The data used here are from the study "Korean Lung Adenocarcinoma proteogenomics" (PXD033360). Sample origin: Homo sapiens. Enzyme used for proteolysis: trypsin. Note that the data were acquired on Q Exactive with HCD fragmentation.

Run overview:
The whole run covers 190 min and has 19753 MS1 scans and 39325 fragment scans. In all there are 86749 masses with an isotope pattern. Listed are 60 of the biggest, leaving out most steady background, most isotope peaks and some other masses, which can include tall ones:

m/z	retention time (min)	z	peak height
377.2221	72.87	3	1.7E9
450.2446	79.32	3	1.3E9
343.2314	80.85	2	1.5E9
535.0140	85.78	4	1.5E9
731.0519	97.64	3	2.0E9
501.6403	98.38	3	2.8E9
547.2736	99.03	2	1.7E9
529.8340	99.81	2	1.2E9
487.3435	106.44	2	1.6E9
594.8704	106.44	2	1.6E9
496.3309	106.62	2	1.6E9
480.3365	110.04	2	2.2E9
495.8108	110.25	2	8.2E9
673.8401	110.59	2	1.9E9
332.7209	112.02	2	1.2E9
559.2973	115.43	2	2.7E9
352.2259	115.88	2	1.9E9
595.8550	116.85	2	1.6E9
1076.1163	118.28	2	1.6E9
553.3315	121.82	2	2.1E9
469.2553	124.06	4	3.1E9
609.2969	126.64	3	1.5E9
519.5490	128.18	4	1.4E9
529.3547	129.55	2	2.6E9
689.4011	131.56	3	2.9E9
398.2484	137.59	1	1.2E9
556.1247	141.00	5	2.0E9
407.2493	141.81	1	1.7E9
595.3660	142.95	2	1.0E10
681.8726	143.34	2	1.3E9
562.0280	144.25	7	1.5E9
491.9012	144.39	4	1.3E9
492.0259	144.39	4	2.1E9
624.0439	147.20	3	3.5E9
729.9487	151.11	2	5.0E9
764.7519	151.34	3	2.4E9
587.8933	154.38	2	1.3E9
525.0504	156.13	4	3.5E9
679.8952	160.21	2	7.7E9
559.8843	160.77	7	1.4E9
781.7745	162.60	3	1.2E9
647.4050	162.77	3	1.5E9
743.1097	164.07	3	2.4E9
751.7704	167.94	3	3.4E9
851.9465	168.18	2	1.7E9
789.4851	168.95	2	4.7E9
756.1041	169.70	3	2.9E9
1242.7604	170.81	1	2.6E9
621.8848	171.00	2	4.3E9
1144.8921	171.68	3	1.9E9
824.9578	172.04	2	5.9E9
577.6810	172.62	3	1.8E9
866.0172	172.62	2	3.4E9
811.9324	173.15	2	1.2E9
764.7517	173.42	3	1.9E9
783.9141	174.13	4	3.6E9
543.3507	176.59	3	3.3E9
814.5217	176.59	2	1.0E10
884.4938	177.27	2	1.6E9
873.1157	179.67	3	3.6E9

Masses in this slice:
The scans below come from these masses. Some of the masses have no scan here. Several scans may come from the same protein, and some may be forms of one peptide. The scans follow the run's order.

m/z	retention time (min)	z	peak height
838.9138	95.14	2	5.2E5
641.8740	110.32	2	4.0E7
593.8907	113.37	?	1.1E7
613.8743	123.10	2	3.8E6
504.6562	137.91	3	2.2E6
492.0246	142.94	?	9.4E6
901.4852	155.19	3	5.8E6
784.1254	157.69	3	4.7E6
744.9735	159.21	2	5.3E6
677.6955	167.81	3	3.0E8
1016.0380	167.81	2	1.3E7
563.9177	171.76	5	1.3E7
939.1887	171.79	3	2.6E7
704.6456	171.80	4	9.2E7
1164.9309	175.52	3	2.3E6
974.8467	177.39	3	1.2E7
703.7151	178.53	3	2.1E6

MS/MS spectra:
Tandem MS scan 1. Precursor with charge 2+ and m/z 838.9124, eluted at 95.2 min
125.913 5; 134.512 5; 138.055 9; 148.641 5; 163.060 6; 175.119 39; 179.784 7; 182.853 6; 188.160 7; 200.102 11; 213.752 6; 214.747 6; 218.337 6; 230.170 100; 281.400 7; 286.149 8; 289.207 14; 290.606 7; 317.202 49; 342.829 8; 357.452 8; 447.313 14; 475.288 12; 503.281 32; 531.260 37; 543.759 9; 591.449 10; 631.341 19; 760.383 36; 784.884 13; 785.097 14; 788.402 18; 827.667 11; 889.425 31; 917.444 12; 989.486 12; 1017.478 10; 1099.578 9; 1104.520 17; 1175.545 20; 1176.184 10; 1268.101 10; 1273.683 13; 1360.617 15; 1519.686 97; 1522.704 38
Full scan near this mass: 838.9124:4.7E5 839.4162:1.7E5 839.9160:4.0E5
Fragment ions: 175.119 [y1], 788.402 [y7], 917.444 [y8], 1360.617 [y11], 317.202 [b1], 503.281 [b2], 631.341 [b3], 760.383 [b4], 889.425 [b5], 1017.478 [b6], 1104.520 [b7], 1175.545 [b8], 286.149 [y2-NH3], 289.207 [a1], 475.288 [a2], 989.486 [a6], 230.170 [tag ion]
Shortlist: {"[TMT6plex]-SWQEEQSAQAQR": "99%"}
Source protein: Calcium-binding and coiled-coil domain-containing protein 1 (CALCOCO1, Q9P1Z2)

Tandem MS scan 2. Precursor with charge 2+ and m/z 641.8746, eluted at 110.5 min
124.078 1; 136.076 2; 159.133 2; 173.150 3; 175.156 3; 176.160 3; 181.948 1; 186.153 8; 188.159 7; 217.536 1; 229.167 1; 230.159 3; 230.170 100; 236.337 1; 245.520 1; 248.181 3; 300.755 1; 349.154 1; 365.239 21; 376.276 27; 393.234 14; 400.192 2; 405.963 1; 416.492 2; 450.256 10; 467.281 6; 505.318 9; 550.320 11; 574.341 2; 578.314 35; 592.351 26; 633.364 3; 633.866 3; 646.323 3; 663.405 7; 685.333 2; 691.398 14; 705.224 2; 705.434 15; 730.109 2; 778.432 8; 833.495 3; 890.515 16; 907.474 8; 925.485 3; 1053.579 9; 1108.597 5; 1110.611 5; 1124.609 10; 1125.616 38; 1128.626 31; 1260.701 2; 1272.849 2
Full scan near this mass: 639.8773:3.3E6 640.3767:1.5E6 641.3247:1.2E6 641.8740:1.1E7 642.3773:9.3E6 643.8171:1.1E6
Fragment ions: 376.276 [y1], 505.318 [y2], 592.351 [y3], 705.434 [y4], 833.495 [y5], 890.515 [y6], 393.234 [b1], 450.256 [b2], 578.314 [b3], 691.398 [b4], 778.432 [b5], 907.474 [b6], 574.341 [y3-H2O], 365.239 [a1], 550.320 [a3], 663.405 [a4], 633.364 [precursor-NH3++], 136.076 [imm Y], 230.170 [tag ion], 633.866 [precursor-NH3++ M+1]
Shortlist: {"[TMT6plex]-YGQLSEK[TMT6plex]": "99%"}
Source protein: Programmed cell death protein 5 (PDCD5, O14737)

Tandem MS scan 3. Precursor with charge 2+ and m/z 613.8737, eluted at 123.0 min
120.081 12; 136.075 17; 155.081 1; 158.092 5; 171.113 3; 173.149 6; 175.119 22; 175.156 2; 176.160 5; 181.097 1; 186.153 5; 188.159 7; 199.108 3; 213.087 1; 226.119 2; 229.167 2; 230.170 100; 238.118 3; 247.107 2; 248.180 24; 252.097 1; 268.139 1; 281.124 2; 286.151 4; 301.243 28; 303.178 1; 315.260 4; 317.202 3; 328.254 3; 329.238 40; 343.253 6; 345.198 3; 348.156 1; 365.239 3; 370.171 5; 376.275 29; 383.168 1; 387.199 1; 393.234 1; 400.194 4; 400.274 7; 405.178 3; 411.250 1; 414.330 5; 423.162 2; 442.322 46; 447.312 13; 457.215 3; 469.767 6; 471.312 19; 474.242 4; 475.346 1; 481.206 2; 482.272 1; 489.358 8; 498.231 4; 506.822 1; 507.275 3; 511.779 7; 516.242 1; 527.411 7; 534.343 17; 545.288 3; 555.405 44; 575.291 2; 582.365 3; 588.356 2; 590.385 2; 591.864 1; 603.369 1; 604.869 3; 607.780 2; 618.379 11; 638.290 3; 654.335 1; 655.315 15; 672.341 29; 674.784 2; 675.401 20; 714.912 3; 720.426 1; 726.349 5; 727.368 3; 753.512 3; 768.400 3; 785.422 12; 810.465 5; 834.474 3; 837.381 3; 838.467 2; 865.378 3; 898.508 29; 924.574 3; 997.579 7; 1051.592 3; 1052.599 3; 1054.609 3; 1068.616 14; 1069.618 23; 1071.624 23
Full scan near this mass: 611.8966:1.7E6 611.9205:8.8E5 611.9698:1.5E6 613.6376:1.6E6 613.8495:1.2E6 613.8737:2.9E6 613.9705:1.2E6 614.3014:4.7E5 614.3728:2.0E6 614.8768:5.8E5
Fragment ions: 175.119 [y1], 303.178 [y2], 474.242 [y4], 575.291 [y5], 672.341 [y6], 785.422 [y7], 898.508 [y8], 329.238 [b1], 442.322 [b2], 555.405 [b3], 753.512 [b5], 924.574 [b7], 158.092 [y1-NH3], 286.151 [y2-NH3], 400.194 [y3-NH3], 457.215 [y4-NH3], 654.335 [y6-H2O], 655.315 [y6-NH3], 768.400 [y7-NH3], 301.243 [a1], 414.330 [a2], 527.411 [a3], 604.869 [precursor-H2O++], 370.171 [internal PTGN], 498.231 [internal PTGNQ], 230.170 [tag ion]
Shortlist: {"[TMT6plex]-VLLPTGNQR": "99%"}
Source protein: Smoothelin (SMTN, P53814)

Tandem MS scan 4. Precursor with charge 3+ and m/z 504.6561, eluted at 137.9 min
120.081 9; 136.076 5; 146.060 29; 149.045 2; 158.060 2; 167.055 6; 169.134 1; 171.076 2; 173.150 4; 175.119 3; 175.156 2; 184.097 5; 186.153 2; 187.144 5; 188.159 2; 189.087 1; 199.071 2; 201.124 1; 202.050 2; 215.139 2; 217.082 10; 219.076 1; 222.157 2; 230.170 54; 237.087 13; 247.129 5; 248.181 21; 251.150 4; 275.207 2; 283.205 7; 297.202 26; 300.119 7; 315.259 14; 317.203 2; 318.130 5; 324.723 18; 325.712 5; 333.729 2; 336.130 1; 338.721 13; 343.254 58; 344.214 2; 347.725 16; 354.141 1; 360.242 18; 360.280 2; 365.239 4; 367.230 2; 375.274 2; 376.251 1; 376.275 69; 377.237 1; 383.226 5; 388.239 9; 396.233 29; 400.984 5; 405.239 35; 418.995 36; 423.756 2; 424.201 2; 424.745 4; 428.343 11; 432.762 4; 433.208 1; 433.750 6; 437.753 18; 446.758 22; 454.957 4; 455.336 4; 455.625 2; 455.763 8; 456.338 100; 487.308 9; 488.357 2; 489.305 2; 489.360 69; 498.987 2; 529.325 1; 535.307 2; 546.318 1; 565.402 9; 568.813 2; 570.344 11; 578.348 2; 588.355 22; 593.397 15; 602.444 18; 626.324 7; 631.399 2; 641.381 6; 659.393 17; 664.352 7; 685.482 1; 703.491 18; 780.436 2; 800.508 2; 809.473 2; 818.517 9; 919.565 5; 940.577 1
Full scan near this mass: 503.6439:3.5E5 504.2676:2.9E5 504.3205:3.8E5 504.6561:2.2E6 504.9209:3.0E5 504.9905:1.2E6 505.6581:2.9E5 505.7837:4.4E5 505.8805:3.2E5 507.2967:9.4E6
Fragment ions: 376.275 [y1], 489.360 [y2], 602.444 [y3], 703.491 [y4], 818.517 [y5], 919.565 [y6], 343.254 [b1], 456.338 [b2], 593.397 [b3], 297.202 [b3++], 347.725 [b4++], 809.473 [b5], 405.239 [b5++], 455.763 [b6++], 685.482 [y4-H2O], 800.508 [y5-H2O], 338.721 [b4-H2O++], 396.233 [b5-H2O++], 446.758 [b6-H2O++], 315.259 [a1], 428.343 [a2], 565.402 [a3], 187.144 [internal TL-CO], 189.087 [internal TD-CO], 199.071 [internal TD-H2O], 215.139 [internal TL], 217.082 [internal TD], 251.150 [internal LH], 300.119 [internal TDT-H2O], 318.130 [internal TDT], 336.130 [internal HTD-H2O], 354.141 [internal HTD], 230.170 [tag ion]
Shortlist: {"[TMT6plex]-LLHTDTLLK[TMT6plex]": "99%"}
Source protein: E3 ISG15--protein ligase HERC5 (HERC5, Q9UII4)

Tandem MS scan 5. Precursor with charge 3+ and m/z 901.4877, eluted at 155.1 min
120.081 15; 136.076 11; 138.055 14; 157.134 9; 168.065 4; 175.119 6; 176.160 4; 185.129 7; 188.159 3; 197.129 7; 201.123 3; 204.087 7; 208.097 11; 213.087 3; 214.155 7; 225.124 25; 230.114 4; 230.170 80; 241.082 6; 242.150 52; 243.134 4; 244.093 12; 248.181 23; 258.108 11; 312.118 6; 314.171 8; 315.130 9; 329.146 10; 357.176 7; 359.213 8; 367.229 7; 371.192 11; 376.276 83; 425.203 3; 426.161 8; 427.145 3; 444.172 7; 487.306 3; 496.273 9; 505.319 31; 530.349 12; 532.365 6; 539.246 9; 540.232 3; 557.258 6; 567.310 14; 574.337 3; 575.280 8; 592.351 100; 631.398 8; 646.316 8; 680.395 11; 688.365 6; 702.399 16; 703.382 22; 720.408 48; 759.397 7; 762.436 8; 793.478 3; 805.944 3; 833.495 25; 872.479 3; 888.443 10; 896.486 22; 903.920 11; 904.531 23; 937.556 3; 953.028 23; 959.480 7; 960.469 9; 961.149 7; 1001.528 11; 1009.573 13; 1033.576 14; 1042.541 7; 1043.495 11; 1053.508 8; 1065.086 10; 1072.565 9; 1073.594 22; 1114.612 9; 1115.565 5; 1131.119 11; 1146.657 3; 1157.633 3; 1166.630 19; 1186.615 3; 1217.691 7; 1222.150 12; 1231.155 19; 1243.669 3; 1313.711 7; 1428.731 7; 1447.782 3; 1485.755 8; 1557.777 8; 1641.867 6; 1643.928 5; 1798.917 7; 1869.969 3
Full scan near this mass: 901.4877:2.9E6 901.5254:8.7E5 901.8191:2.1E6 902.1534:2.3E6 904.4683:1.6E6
Fragment ions: 376.276 [y1], 505.319 [y2], 592.351 [y3], 720.408 [y4], 833.495 [y5], 904.531 [y6], 1033.576 [y7], 1146.657 [y8], 1217.691 [y9], 1447.782 [y11], 896.486 [y14++], 953.028 [y15++], 1009.573 [y16++], 1073.594 [y17++], 1131.119 [y18++], 1166.630 [y19++], 1231.155 [y20++], 242.150 [b2], 371.192 [b3], 557.258 [b5], 1485.755 [b13], 1798.917 [b16], 1869.969 [b17], 487.306 [y2-H2O], 574.337 [y3-H2O], 702.399 [y4-H2O], 703.382 [y4-NH3], 1065.086 [y17-NH3++], 1157.633 [y19-H2O++], 1222.150 [y20-H2O++], 225.124 [b2-NH3], 425.203 [b4-NH3], 539.246 [b5-H2O], 540.232 [b5-NH3], 214.155 [a2], 157.134 [internal AL-CO], 185.129 [internal AL], 201.123 [internal LS], 230.114 [internal QE-CO], 243.134 [internal LE], 244.093 [internal DQ], 258.108 [internal QE], 314.171 [internal EAL], 315.130 [internal ADQ], 329.146 [internal QEA], 357.176 [internal DQL], 444.172 [internal QEAD], 230.170 [tag ion]
Shortlist: {"LQEADQLLSTRTEALEALQSEK[TMT6plex]": "99%"}
Source protein: Golgin subfamily A member 5 (GOLGA5, Q8TBA6)

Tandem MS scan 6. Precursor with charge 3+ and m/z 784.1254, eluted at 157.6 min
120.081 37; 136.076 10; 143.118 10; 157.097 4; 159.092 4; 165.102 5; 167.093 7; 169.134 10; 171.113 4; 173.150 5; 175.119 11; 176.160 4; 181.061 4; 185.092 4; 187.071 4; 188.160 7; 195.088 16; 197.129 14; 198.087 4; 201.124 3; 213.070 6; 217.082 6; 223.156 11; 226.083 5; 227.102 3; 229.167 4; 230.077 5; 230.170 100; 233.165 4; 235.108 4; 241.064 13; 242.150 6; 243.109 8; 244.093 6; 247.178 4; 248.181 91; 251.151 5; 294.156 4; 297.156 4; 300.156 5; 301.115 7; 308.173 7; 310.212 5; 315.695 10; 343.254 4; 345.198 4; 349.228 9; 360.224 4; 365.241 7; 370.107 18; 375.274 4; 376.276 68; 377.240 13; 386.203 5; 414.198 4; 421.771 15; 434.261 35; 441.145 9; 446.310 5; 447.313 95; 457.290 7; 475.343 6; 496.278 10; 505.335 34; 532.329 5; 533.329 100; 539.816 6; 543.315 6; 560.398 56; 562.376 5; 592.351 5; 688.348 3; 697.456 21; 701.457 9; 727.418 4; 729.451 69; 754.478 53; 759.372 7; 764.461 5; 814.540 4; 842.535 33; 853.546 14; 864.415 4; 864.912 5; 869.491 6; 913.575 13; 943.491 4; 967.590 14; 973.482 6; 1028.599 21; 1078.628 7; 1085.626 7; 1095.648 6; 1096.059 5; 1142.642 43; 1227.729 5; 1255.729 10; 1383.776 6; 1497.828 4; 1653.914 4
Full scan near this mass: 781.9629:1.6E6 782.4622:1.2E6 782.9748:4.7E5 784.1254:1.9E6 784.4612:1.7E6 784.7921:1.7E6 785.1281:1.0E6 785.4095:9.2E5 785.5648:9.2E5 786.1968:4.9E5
Fragment ions: 376.276 [y1], 447.313 [y2], 560.398 [y3], 697.456 [y4], 349.228 [y4++], 754.478 [y5], 853.546 [y6], 967.590 [y7], 1095.648 [y8], 377.240 [b1], 434.261 [b2], 533.329 [b3], 729.451 [b5], 842.535 [b6], 913.575 [b7], 1028.599 [b8], 1085.626 [b9], 1142.642 [b10], 1255.729 [b11], 1383.776 [b12], 1497.828 [b13], 1653.914 [b15], 1078.628 [y8-NH3], 539.816 [y8-NH3++], 505.335 [a3], 701.457 [a5], 814.540 [a6], 1227.729 [a11], 143.118 [internal GI-CO], 157.097 [internal GV], 167.093 [internal GH-CO], 169.134 [internal VP-CO], 171.113 [internal GI], 187.071 [internal AD], 195.088 [internal GH], 197.129 [internal VP], 223.156 [internal HI-CO], 230.077 [internal DGG], 242.150 [internal IQ], 243.109 [internal QN], 244.093 [internal ADG], 251.151 [internal HI], 294.156 [internal VGH], 300.156 [internal IAD], 301.115 [internal ADGG], 308.173 [internal GHI], 310.212 [internal PVI], 496.278 [internal PVIAD], 120.081 [imm F], 230.170 [tag ion]
Shortlist: {"[TMT6plex]-FGVPVIADGGIQNVGHIAK[TMT6plex]": "99%"}
Source protein: Inosine-5'-monophosphate dehydrogenase 2 (IMPDH2, P12268)

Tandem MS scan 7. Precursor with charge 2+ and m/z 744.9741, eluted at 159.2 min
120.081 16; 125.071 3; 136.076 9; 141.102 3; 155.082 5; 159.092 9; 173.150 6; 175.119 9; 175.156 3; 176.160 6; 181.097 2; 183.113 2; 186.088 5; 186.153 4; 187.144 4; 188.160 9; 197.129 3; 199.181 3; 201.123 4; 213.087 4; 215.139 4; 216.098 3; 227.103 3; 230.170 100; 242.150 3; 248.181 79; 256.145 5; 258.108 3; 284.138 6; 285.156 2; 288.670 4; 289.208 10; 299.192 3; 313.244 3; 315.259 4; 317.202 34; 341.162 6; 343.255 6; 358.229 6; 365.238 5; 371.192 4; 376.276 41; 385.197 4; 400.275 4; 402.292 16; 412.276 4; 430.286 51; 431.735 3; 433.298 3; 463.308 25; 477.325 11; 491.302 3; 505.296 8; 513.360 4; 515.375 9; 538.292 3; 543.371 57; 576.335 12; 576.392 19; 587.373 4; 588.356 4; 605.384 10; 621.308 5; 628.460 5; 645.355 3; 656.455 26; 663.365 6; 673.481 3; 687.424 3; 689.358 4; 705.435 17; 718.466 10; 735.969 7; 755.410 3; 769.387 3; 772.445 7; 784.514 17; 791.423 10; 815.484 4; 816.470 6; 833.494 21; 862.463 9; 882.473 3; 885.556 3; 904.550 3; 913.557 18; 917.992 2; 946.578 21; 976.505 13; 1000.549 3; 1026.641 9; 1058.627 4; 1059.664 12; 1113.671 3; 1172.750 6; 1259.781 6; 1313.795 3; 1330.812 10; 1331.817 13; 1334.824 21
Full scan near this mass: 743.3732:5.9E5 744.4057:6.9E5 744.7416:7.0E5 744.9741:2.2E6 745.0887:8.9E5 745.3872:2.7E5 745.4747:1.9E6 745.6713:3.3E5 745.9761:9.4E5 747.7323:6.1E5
Fragment ions: 376.276 [y1], 463.308 [y2], 576.392 [y3], 705.435 [y4], 833.494 [y5], 946.578 [y6], 1059.664 [y7], 1172.750 [y8], 317.202 [b1], 430.286 [b2], 543.371 [b3], 656.455 [b4], 784.514 [b5], 913.557 [b6], 1026.641 [b7], 1113.671 [b8], 687.424 [y4-H2O], 815.484 [y5-H2O], 816.470 [y5-NH3], 412.276 [b2-H2O], 289.208 [a1], 402.292 [a2], 515.375 [a3], 628.460 [a4], 885.556 [a6], 735.969 [precursor-H2O++], 183.113 [internal LS-H2O], 201.123 [internal LS], 242.150 [internal IQ], 258.108 [internal QE], 371.192 [internal IQE], 230.170 [tag ion]
Shortlist: {"[TMT6plex]-SLLIQELSK[TMT6plex]": "99%"}
Source protein: Mediator of RNA polymerase II transcription subunit 10 (MED10, Q9BTT4)
Likely interfering peptide: [TMT6plex]-QFASQANVVGPWIQTK[TMT6plex], 3+, precursor 744.76. Ions: 477.325 [y2], 505.296 [b2], 576.335 [b3], 605.384 [y3], 663.365 [b4], 718.466 [y4], 791.423 [b5], 862.463 [b6], 904.550 [y5], 976.505 [b7], 1058.627 [y7]

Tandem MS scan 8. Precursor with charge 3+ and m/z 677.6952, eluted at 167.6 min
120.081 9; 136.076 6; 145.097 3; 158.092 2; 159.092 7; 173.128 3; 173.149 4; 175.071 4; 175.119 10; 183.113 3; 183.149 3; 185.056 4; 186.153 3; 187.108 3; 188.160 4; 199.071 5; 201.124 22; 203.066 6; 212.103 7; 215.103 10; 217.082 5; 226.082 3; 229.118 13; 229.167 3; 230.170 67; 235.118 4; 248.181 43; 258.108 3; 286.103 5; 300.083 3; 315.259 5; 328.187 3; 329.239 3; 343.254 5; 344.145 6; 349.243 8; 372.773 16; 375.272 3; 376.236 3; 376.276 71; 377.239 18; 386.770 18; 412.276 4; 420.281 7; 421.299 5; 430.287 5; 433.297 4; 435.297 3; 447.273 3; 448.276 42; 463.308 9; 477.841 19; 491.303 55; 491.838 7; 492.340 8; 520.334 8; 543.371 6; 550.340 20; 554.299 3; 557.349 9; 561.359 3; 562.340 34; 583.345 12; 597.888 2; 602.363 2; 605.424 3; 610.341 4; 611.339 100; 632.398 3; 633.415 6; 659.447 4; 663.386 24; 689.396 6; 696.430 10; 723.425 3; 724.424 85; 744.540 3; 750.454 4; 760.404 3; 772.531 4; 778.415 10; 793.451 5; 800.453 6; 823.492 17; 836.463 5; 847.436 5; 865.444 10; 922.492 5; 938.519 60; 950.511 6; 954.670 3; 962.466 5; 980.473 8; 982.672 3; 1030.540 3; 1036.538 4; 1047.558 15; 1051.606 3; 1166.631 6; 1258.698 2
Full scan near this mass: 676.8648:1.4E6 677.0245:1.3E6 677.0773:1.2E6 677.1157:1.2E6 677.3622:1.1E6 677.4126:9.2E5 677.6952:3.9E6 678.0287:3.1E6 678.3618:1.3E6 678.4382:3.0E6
Fragment ions: 376.276 [y1], 491.303 [y2], 562.340 [y3], 663.386 [y4], 778.415 [y5], 865.444 [y6], 980.473 [y7], 377.239 [b1], 448.276 [b2], 611.339 [b3], 724.424 [b4], 823.492 [b5], 938.519 [b6], 1051.606 [b7], 1166.631 [b8], 760.404 [y5-H2O], 847.436 [y6-H2O], 962.466 [y7-H2O], 349.243 [a1], 420.281 [a2], 583.345 [a3], 696.430 [a4], 175.071 [internal DS-CO], 185.056 [internal DS-H2O], 187.108 [internal VD-CO], 199.071 [internal DT-H2O], 201.124 [internal DL-CO], 203.066 [internal DS], 215.103 [internal VD], 217.082 [internal DT], 229.118 [internal DL], 328.187 [internal IVD], 344.145 [internal DLD], 120.081 [imm F], 136.076 [imm Y], 230.170 [tag ion]
Shortlist: {"[TMT6plex]-FAYIVDLDSDTADK[TMT6plex]": "99%"}
Source protein: E3 ubiquitin-protein ligase TRIM47 (TRIM47, Q96LD4)

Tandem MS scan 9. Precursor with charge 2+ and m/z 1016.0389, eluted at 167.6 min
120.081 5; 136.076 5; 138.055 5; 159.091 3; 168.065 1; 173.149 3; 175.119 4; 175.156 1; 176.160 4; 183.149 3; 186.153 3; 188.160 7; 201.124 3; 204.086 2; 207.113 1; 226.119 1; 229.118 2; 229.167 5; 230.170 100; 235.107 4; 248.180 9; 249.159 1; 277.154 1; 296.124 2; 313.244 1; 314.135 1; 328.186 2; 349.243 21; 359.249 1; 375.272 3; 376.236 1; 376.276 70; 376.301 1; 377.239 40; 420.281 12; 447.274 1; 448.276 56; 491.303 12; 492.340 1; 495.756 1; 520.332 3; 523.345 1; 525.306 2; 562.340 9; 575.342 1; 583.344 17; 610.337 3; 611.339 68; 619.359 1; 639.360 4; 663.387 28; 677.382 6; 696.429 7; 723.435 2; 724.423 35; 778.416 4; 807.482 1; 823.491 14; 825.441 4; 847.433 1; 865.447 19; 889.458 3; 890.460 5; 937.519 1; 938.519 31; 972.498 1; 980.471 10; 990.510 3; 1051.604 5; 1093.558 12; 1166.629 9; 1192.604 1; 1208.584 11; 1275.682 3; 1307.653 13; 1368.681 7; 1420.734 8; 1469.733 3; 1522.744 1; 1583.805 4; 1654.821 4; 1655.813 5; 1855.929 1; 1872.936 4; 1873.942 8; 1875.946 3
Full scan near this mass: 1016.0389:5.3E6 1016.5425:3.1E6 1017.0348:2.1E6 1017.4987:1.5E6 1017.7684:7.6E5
The same neutral mass as scan 8, at another charge and at about the same time. Shared peaks include scan 8's b8, y1, y2, y3, y4, y5, y6 and y7.
Fragment ions: 376.276 [y1], 491.303 [y2], 562.340 [y3], 663.387 [y4], 778.416 [y5], 865.447 [y6], 980.471 [y7], 1093.558 [y8], 1208.584 [y9], 1307.653 [y10], 1420.734 [y11], 1583.805 [y12], 377.239 [b1], 448.276 [b2], 611.339 [b3], 724.423 [b4], 823.491 [b5], 938.519 [b6], 1051.604 [b7], 1166.629 [b8], 1368.681 [b10], 1469.733 [b11], 1655.813 [b13], 359.249 [y1-NH3], 847.433 [y6-H2O], 349.243 [a1], 420.281 [a2], 583.344 [a3], 696.429 [a4], 201.124 [internal DL-CO], 207.113 [internal AY-CO], 229.118 [internal DL], 235.107 [internal AY], 249.159 [internal YI-CO], 277.154 [internal YI], 328.186 [internal IVD], 120.081 [imm F], 136.076 [imm Y], 230.170 [tag ion]
Shortlist: {"[TMT6plex]-FAYIVDLDSDTADK[TMT6plex]": "99%"}
Source protein: E3 ubiquitin-protein ligase TRIM47 (TRIM47, Q96LD4)

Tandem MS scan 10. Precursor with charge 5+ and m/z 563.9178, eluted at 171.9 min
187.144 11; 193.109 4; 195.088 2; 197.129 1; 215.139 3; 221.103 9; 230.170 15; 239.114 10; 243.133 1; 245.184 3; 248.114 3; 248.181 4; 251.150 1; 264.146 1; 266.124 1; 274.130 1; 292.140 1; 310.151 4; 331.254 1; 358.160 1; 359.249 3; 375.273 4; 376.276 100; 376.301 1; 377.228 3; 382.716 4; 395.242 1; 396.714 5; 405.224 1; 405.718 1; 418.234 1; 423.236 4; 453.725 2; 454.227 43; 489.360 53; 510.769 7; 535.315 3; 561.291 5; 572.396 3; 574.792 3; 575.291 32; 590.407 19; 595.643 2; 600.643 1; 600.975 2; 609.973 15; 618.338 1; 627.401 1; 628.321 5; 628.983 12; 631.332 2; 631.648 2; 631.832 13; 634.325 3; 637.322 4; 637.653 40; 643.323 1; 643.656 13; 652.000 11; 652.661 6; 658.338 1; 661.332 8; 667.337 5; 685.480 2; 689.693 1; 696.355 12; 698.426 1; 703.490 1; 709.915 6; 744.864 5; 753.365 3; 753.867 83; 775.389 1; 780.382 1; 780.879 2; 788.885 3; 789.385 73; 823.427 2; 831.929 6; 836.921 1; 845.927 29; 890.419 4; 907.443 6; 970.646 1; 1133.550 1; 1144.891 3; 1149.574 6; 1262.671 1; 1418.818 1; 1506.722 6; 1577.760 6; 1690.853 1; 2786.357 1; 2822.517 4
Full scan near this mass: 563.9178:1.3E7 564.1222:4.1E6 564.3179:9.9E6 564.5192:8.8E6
Fragment ions: 376.276 [y1], 489.360 [y2], 245.184 [y2++], 590.407 [y3], 703.490 [y4], 396.714 [b4++], 907.443 [b5], 454.227 [b5++], 510.769 [b6++], 1149.574 [b7], 575.291 [b7++], 631.832 [b8++], 696.355 [b9++], 1506.722 [b10], 753.867 [b10++], 1577.760 [b11], 789.385 [b11++], 1690.853 [b12], 845.927 [b12++], 609.973 [b13+++], 643.656 [b14+++], 667.337 [b15+++], 359.249 [y1-NH3], 572.396 [y3-H2O], 685.480 [y4-H2O], 970.646 [y7-H2O], 775.389 [b4-NH3], 890.419 [b5-NH3], 744.864 [b10-H2O++], 780.382 [b11-H2O++], 780.879 [b11-NH3++], 836.921 [b12-H2O++], 187.144 [internal LT-CO], 197.129 [internal LT-H2O], 215.139 [internal LT], 221.103 [internal HT-H2O], 239.114 [internal HT], 243.133 [internal LE], 251.150 [internal IH], 292.140 [internal HTA-H2O], 310.151 [internal HTA], 358.160 [internal EDL], 423.236 [internal AIHT], 230.170 [tag ion]
Shortlist: {"[TMT6plex]-RYNEDLELEDAIHTAILTLK[TMT6plex]": "99%"}
Source protein: Proteasome subunit alpha type-2 (PSMA2, P25787)

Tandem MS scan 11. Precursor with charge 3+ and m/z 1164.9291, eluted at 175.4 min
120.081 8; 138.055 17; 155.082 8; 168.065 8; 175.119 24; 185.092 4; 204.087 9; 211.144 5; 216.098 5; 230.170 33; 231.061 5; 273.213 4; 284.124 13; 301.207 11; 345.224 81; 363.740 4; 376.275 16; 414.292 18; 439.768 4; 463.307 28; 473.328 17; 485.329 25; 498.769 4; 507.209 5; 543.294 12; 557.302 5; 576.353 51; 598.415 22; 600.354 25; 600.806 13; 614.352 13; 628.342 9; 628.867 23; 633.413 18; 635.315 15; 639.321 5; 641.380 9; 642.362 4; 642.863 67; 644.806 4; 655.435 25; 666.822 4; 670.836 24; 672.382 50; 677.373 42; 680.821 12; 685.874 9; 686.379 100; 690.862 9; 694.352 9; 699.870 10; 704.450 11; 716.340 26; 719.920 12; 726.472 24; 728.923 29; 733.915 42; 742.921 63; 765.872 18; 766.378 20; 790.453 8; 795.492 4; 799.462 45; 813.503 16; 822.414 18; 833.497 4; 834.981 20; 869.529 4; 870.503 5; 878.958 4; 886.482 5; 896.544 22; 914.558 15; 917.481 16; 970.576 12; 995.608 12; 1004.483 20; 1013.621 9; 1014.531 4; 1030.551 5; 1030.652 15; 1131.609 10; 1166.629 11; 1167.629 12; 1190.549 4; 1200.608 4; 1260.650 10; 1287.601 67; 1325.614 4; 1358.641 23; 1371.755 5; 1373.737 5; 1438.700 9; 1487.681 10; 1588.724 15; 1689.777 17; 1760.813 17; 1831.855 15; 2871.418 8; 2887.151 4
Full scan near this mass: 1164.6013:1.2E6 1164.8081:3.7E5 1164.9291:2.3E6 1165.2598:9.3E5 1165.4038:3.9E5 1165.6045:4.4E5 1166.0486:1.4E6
Fragment ions: 175.119 [y1], 345.224 [y3], 694.352 [y6], 1004.483 [y8], 1190.549 [y10], 1287.601 [y11], 1358.641 [y12], 1487.681 [y13], 1588.724 [y14], 1689.777 [y15], 1760.813 [y16], 1831.855 [y17], 301.207 [b1], 414.292 [b2], 485.329 [b3], 598.415 [b4], 655.435 [b5], 726.472 [b6], 813.503 [b7], 914.558 [b8], 1013.621 [b9], 795.492 [b7-H2O], 896.544 [b8-H2O], 995.608 [b9-H2O], 1371.755 [b13-CH4SO], 273.213 [a1], 216.098 [internal GAS], 284.124 [internal PGE], 120.081 [imm F], 230.170 [tag ion]
Shortlist: {"[TMT6plex]-ALALGASTVM[Oxidation]MGSLLAATTEAPGEYFFSDGIR": "50%", "[TMT6plex]-ALALGASTVMM[Oxidation]GSLLAATTEAPGEYFFSDGIR": "45%"}
Source protein: Inosine-5'-monophosphate dehydrogenase 2 (IMPDH2, P12268)

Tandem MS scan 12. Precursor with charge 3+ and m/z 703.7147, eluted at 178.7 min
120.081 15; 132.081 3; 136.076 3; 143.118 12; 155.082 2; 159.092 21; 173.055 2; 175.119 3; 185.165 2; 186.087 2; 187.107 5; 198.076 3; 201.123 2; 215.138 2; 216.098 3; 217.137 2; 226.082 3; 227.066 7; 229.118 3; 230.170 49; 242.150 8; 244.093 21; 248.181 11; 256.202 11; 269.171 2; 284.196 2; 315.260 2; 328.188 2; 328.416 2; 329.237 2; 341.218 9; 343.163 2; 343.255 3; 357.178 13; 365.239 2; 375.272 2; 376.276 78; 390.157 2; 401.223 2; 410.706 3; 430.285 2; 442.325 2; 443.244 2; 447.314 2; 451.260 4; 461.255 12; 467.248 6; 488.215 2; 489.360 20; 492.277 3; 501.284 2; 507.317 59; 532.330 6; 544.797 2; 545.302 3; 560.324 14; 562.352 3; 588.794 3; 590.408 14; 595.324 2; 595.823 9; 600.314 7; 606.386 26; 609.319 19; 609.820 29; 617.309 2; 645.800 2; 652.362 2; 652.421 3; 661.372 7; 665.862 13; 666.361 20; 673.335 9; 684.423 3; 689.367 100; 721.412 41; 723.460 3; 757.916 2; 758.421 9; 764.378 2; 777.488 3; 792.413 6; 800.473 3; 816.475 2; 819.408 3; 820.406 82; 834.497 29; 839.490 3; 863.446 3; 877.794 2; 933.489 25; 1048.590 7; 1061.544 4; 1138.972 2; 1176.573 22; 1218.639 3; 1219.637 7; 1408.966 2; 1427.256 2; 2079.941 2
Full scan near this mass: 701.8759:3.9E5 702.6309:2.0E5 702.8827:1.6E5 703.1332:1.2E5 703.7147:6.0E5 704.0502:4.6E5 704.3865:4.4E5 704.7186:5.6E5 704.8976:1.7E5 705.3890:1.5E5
Fragment ions: 376.276 [y1], 507.317 [y2], 606.386 [y3], 721.412 [y4], 834.497 [y5], 1048.590 [y7], 461.255 [b3], 560.324 [b4], 689.367 [b5], 820.406 [b6], 933.489 [b7], 1061.544 [b8], 1176.573 [b9], 443.244 [b3-H2O], 532.330 [a4], 661.372 [a5], 792.413 [a6], 187.107 [internal SV], 201.123 [internal VE-CO], 216.098 [internal QD-CO], 229.118 [internal VE], 242.150 [internal LQ], 244.093 [internal QD], 328.188 [internal DVI], 343.163 [internal QDV], 357.178 [internal LQD], 488.215 [internal MLQD], 230.170 [tag ion]
Shortlist: {"[TMT6plex]-GSSVEMLQDVIDVMK[TMT6plex]": "99%"}
Source protein: E3 ubiquitin-protein ligase TRIM22 (TRIM22, Q8IYM9)

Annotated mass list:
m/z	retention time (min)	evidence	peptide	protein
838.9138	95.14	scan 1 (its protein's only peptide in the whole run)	[TMT6plex]-SWQEEQSAQAQR	CALCOCO1 (rests on one peptide)
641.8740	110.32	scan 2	[TMT6plex]-YGQLSEK[TMT6plex]	PDCD5
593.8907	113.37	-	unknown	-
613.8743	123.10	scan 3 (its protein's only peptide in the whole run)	[TMT6plex]-VLLPTGNQR	SMTN (rests on one peptide)
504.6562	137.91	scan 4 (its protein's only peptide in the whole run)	[TMT6plex]-LLHTDTLLK[TMT6plex]	HERC5 (rests on one peptide)
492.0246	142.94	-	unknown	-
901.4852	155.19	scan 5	LQEADQLLSTRTEALEALQSEK[TMT6plex]	GOLGA5
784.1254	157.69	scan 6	[TMT6plex]-FGVPVIADGGIQNVGHIAK[TMT6plex]	IMPDH2
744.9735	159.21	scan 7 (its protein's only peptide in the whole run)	[TMT6plex]-SLLIQELSK[TMT6plex]	MED10 (rests on one peptide)
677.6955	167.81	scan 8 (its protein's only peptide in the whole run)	[TMT6plex]-FAYIVDLDSDTADK[TMT6plex]	TRIM47 (rests on one peptide)
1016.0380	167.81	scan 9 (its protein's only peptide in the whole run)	[TMT6plex]-FAYIVDLDSDTADK[TMT6plex]	TRIM47 (rests on one peptide)
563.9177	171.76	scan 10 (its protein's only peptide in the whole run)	[TMT6plex]-RYNEDLELEDAIHTAILTLK[TMT6plex]	PSMA2 (rests on one peptide)
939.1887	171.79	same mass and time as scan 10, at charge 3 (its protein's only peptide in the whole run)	[TMT6plex]-RYNEDLELEDAIHTAILTLK[TMT6plex]	PSMA2 (rests on one peptide)
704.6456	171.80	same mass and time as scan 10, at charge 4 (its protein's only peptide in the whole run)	[TMT6plex]-RYNEDLELEDAIHTAILTLK[TMT6plex]	PSMA2 (rests on one peptide)
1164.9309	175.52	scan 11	[TMT6plex]-ALALGASTVM[Oxidation]MGSLLAATTEAPGEYFFSDGIR (site uncertain)	IMPDH2
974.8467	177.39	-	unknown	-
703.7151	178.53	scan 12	[TMT6plex]-GSSVEMLQDVIDVMK[TMT6plex]	TRIM22

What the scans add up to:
- Scans 6 and 11: 2 peptides of Inosine-5'-monophosphate dehydrogenase 2 (IMPDH2, P12268). These scans cover residues 357-407 of its 514 residues.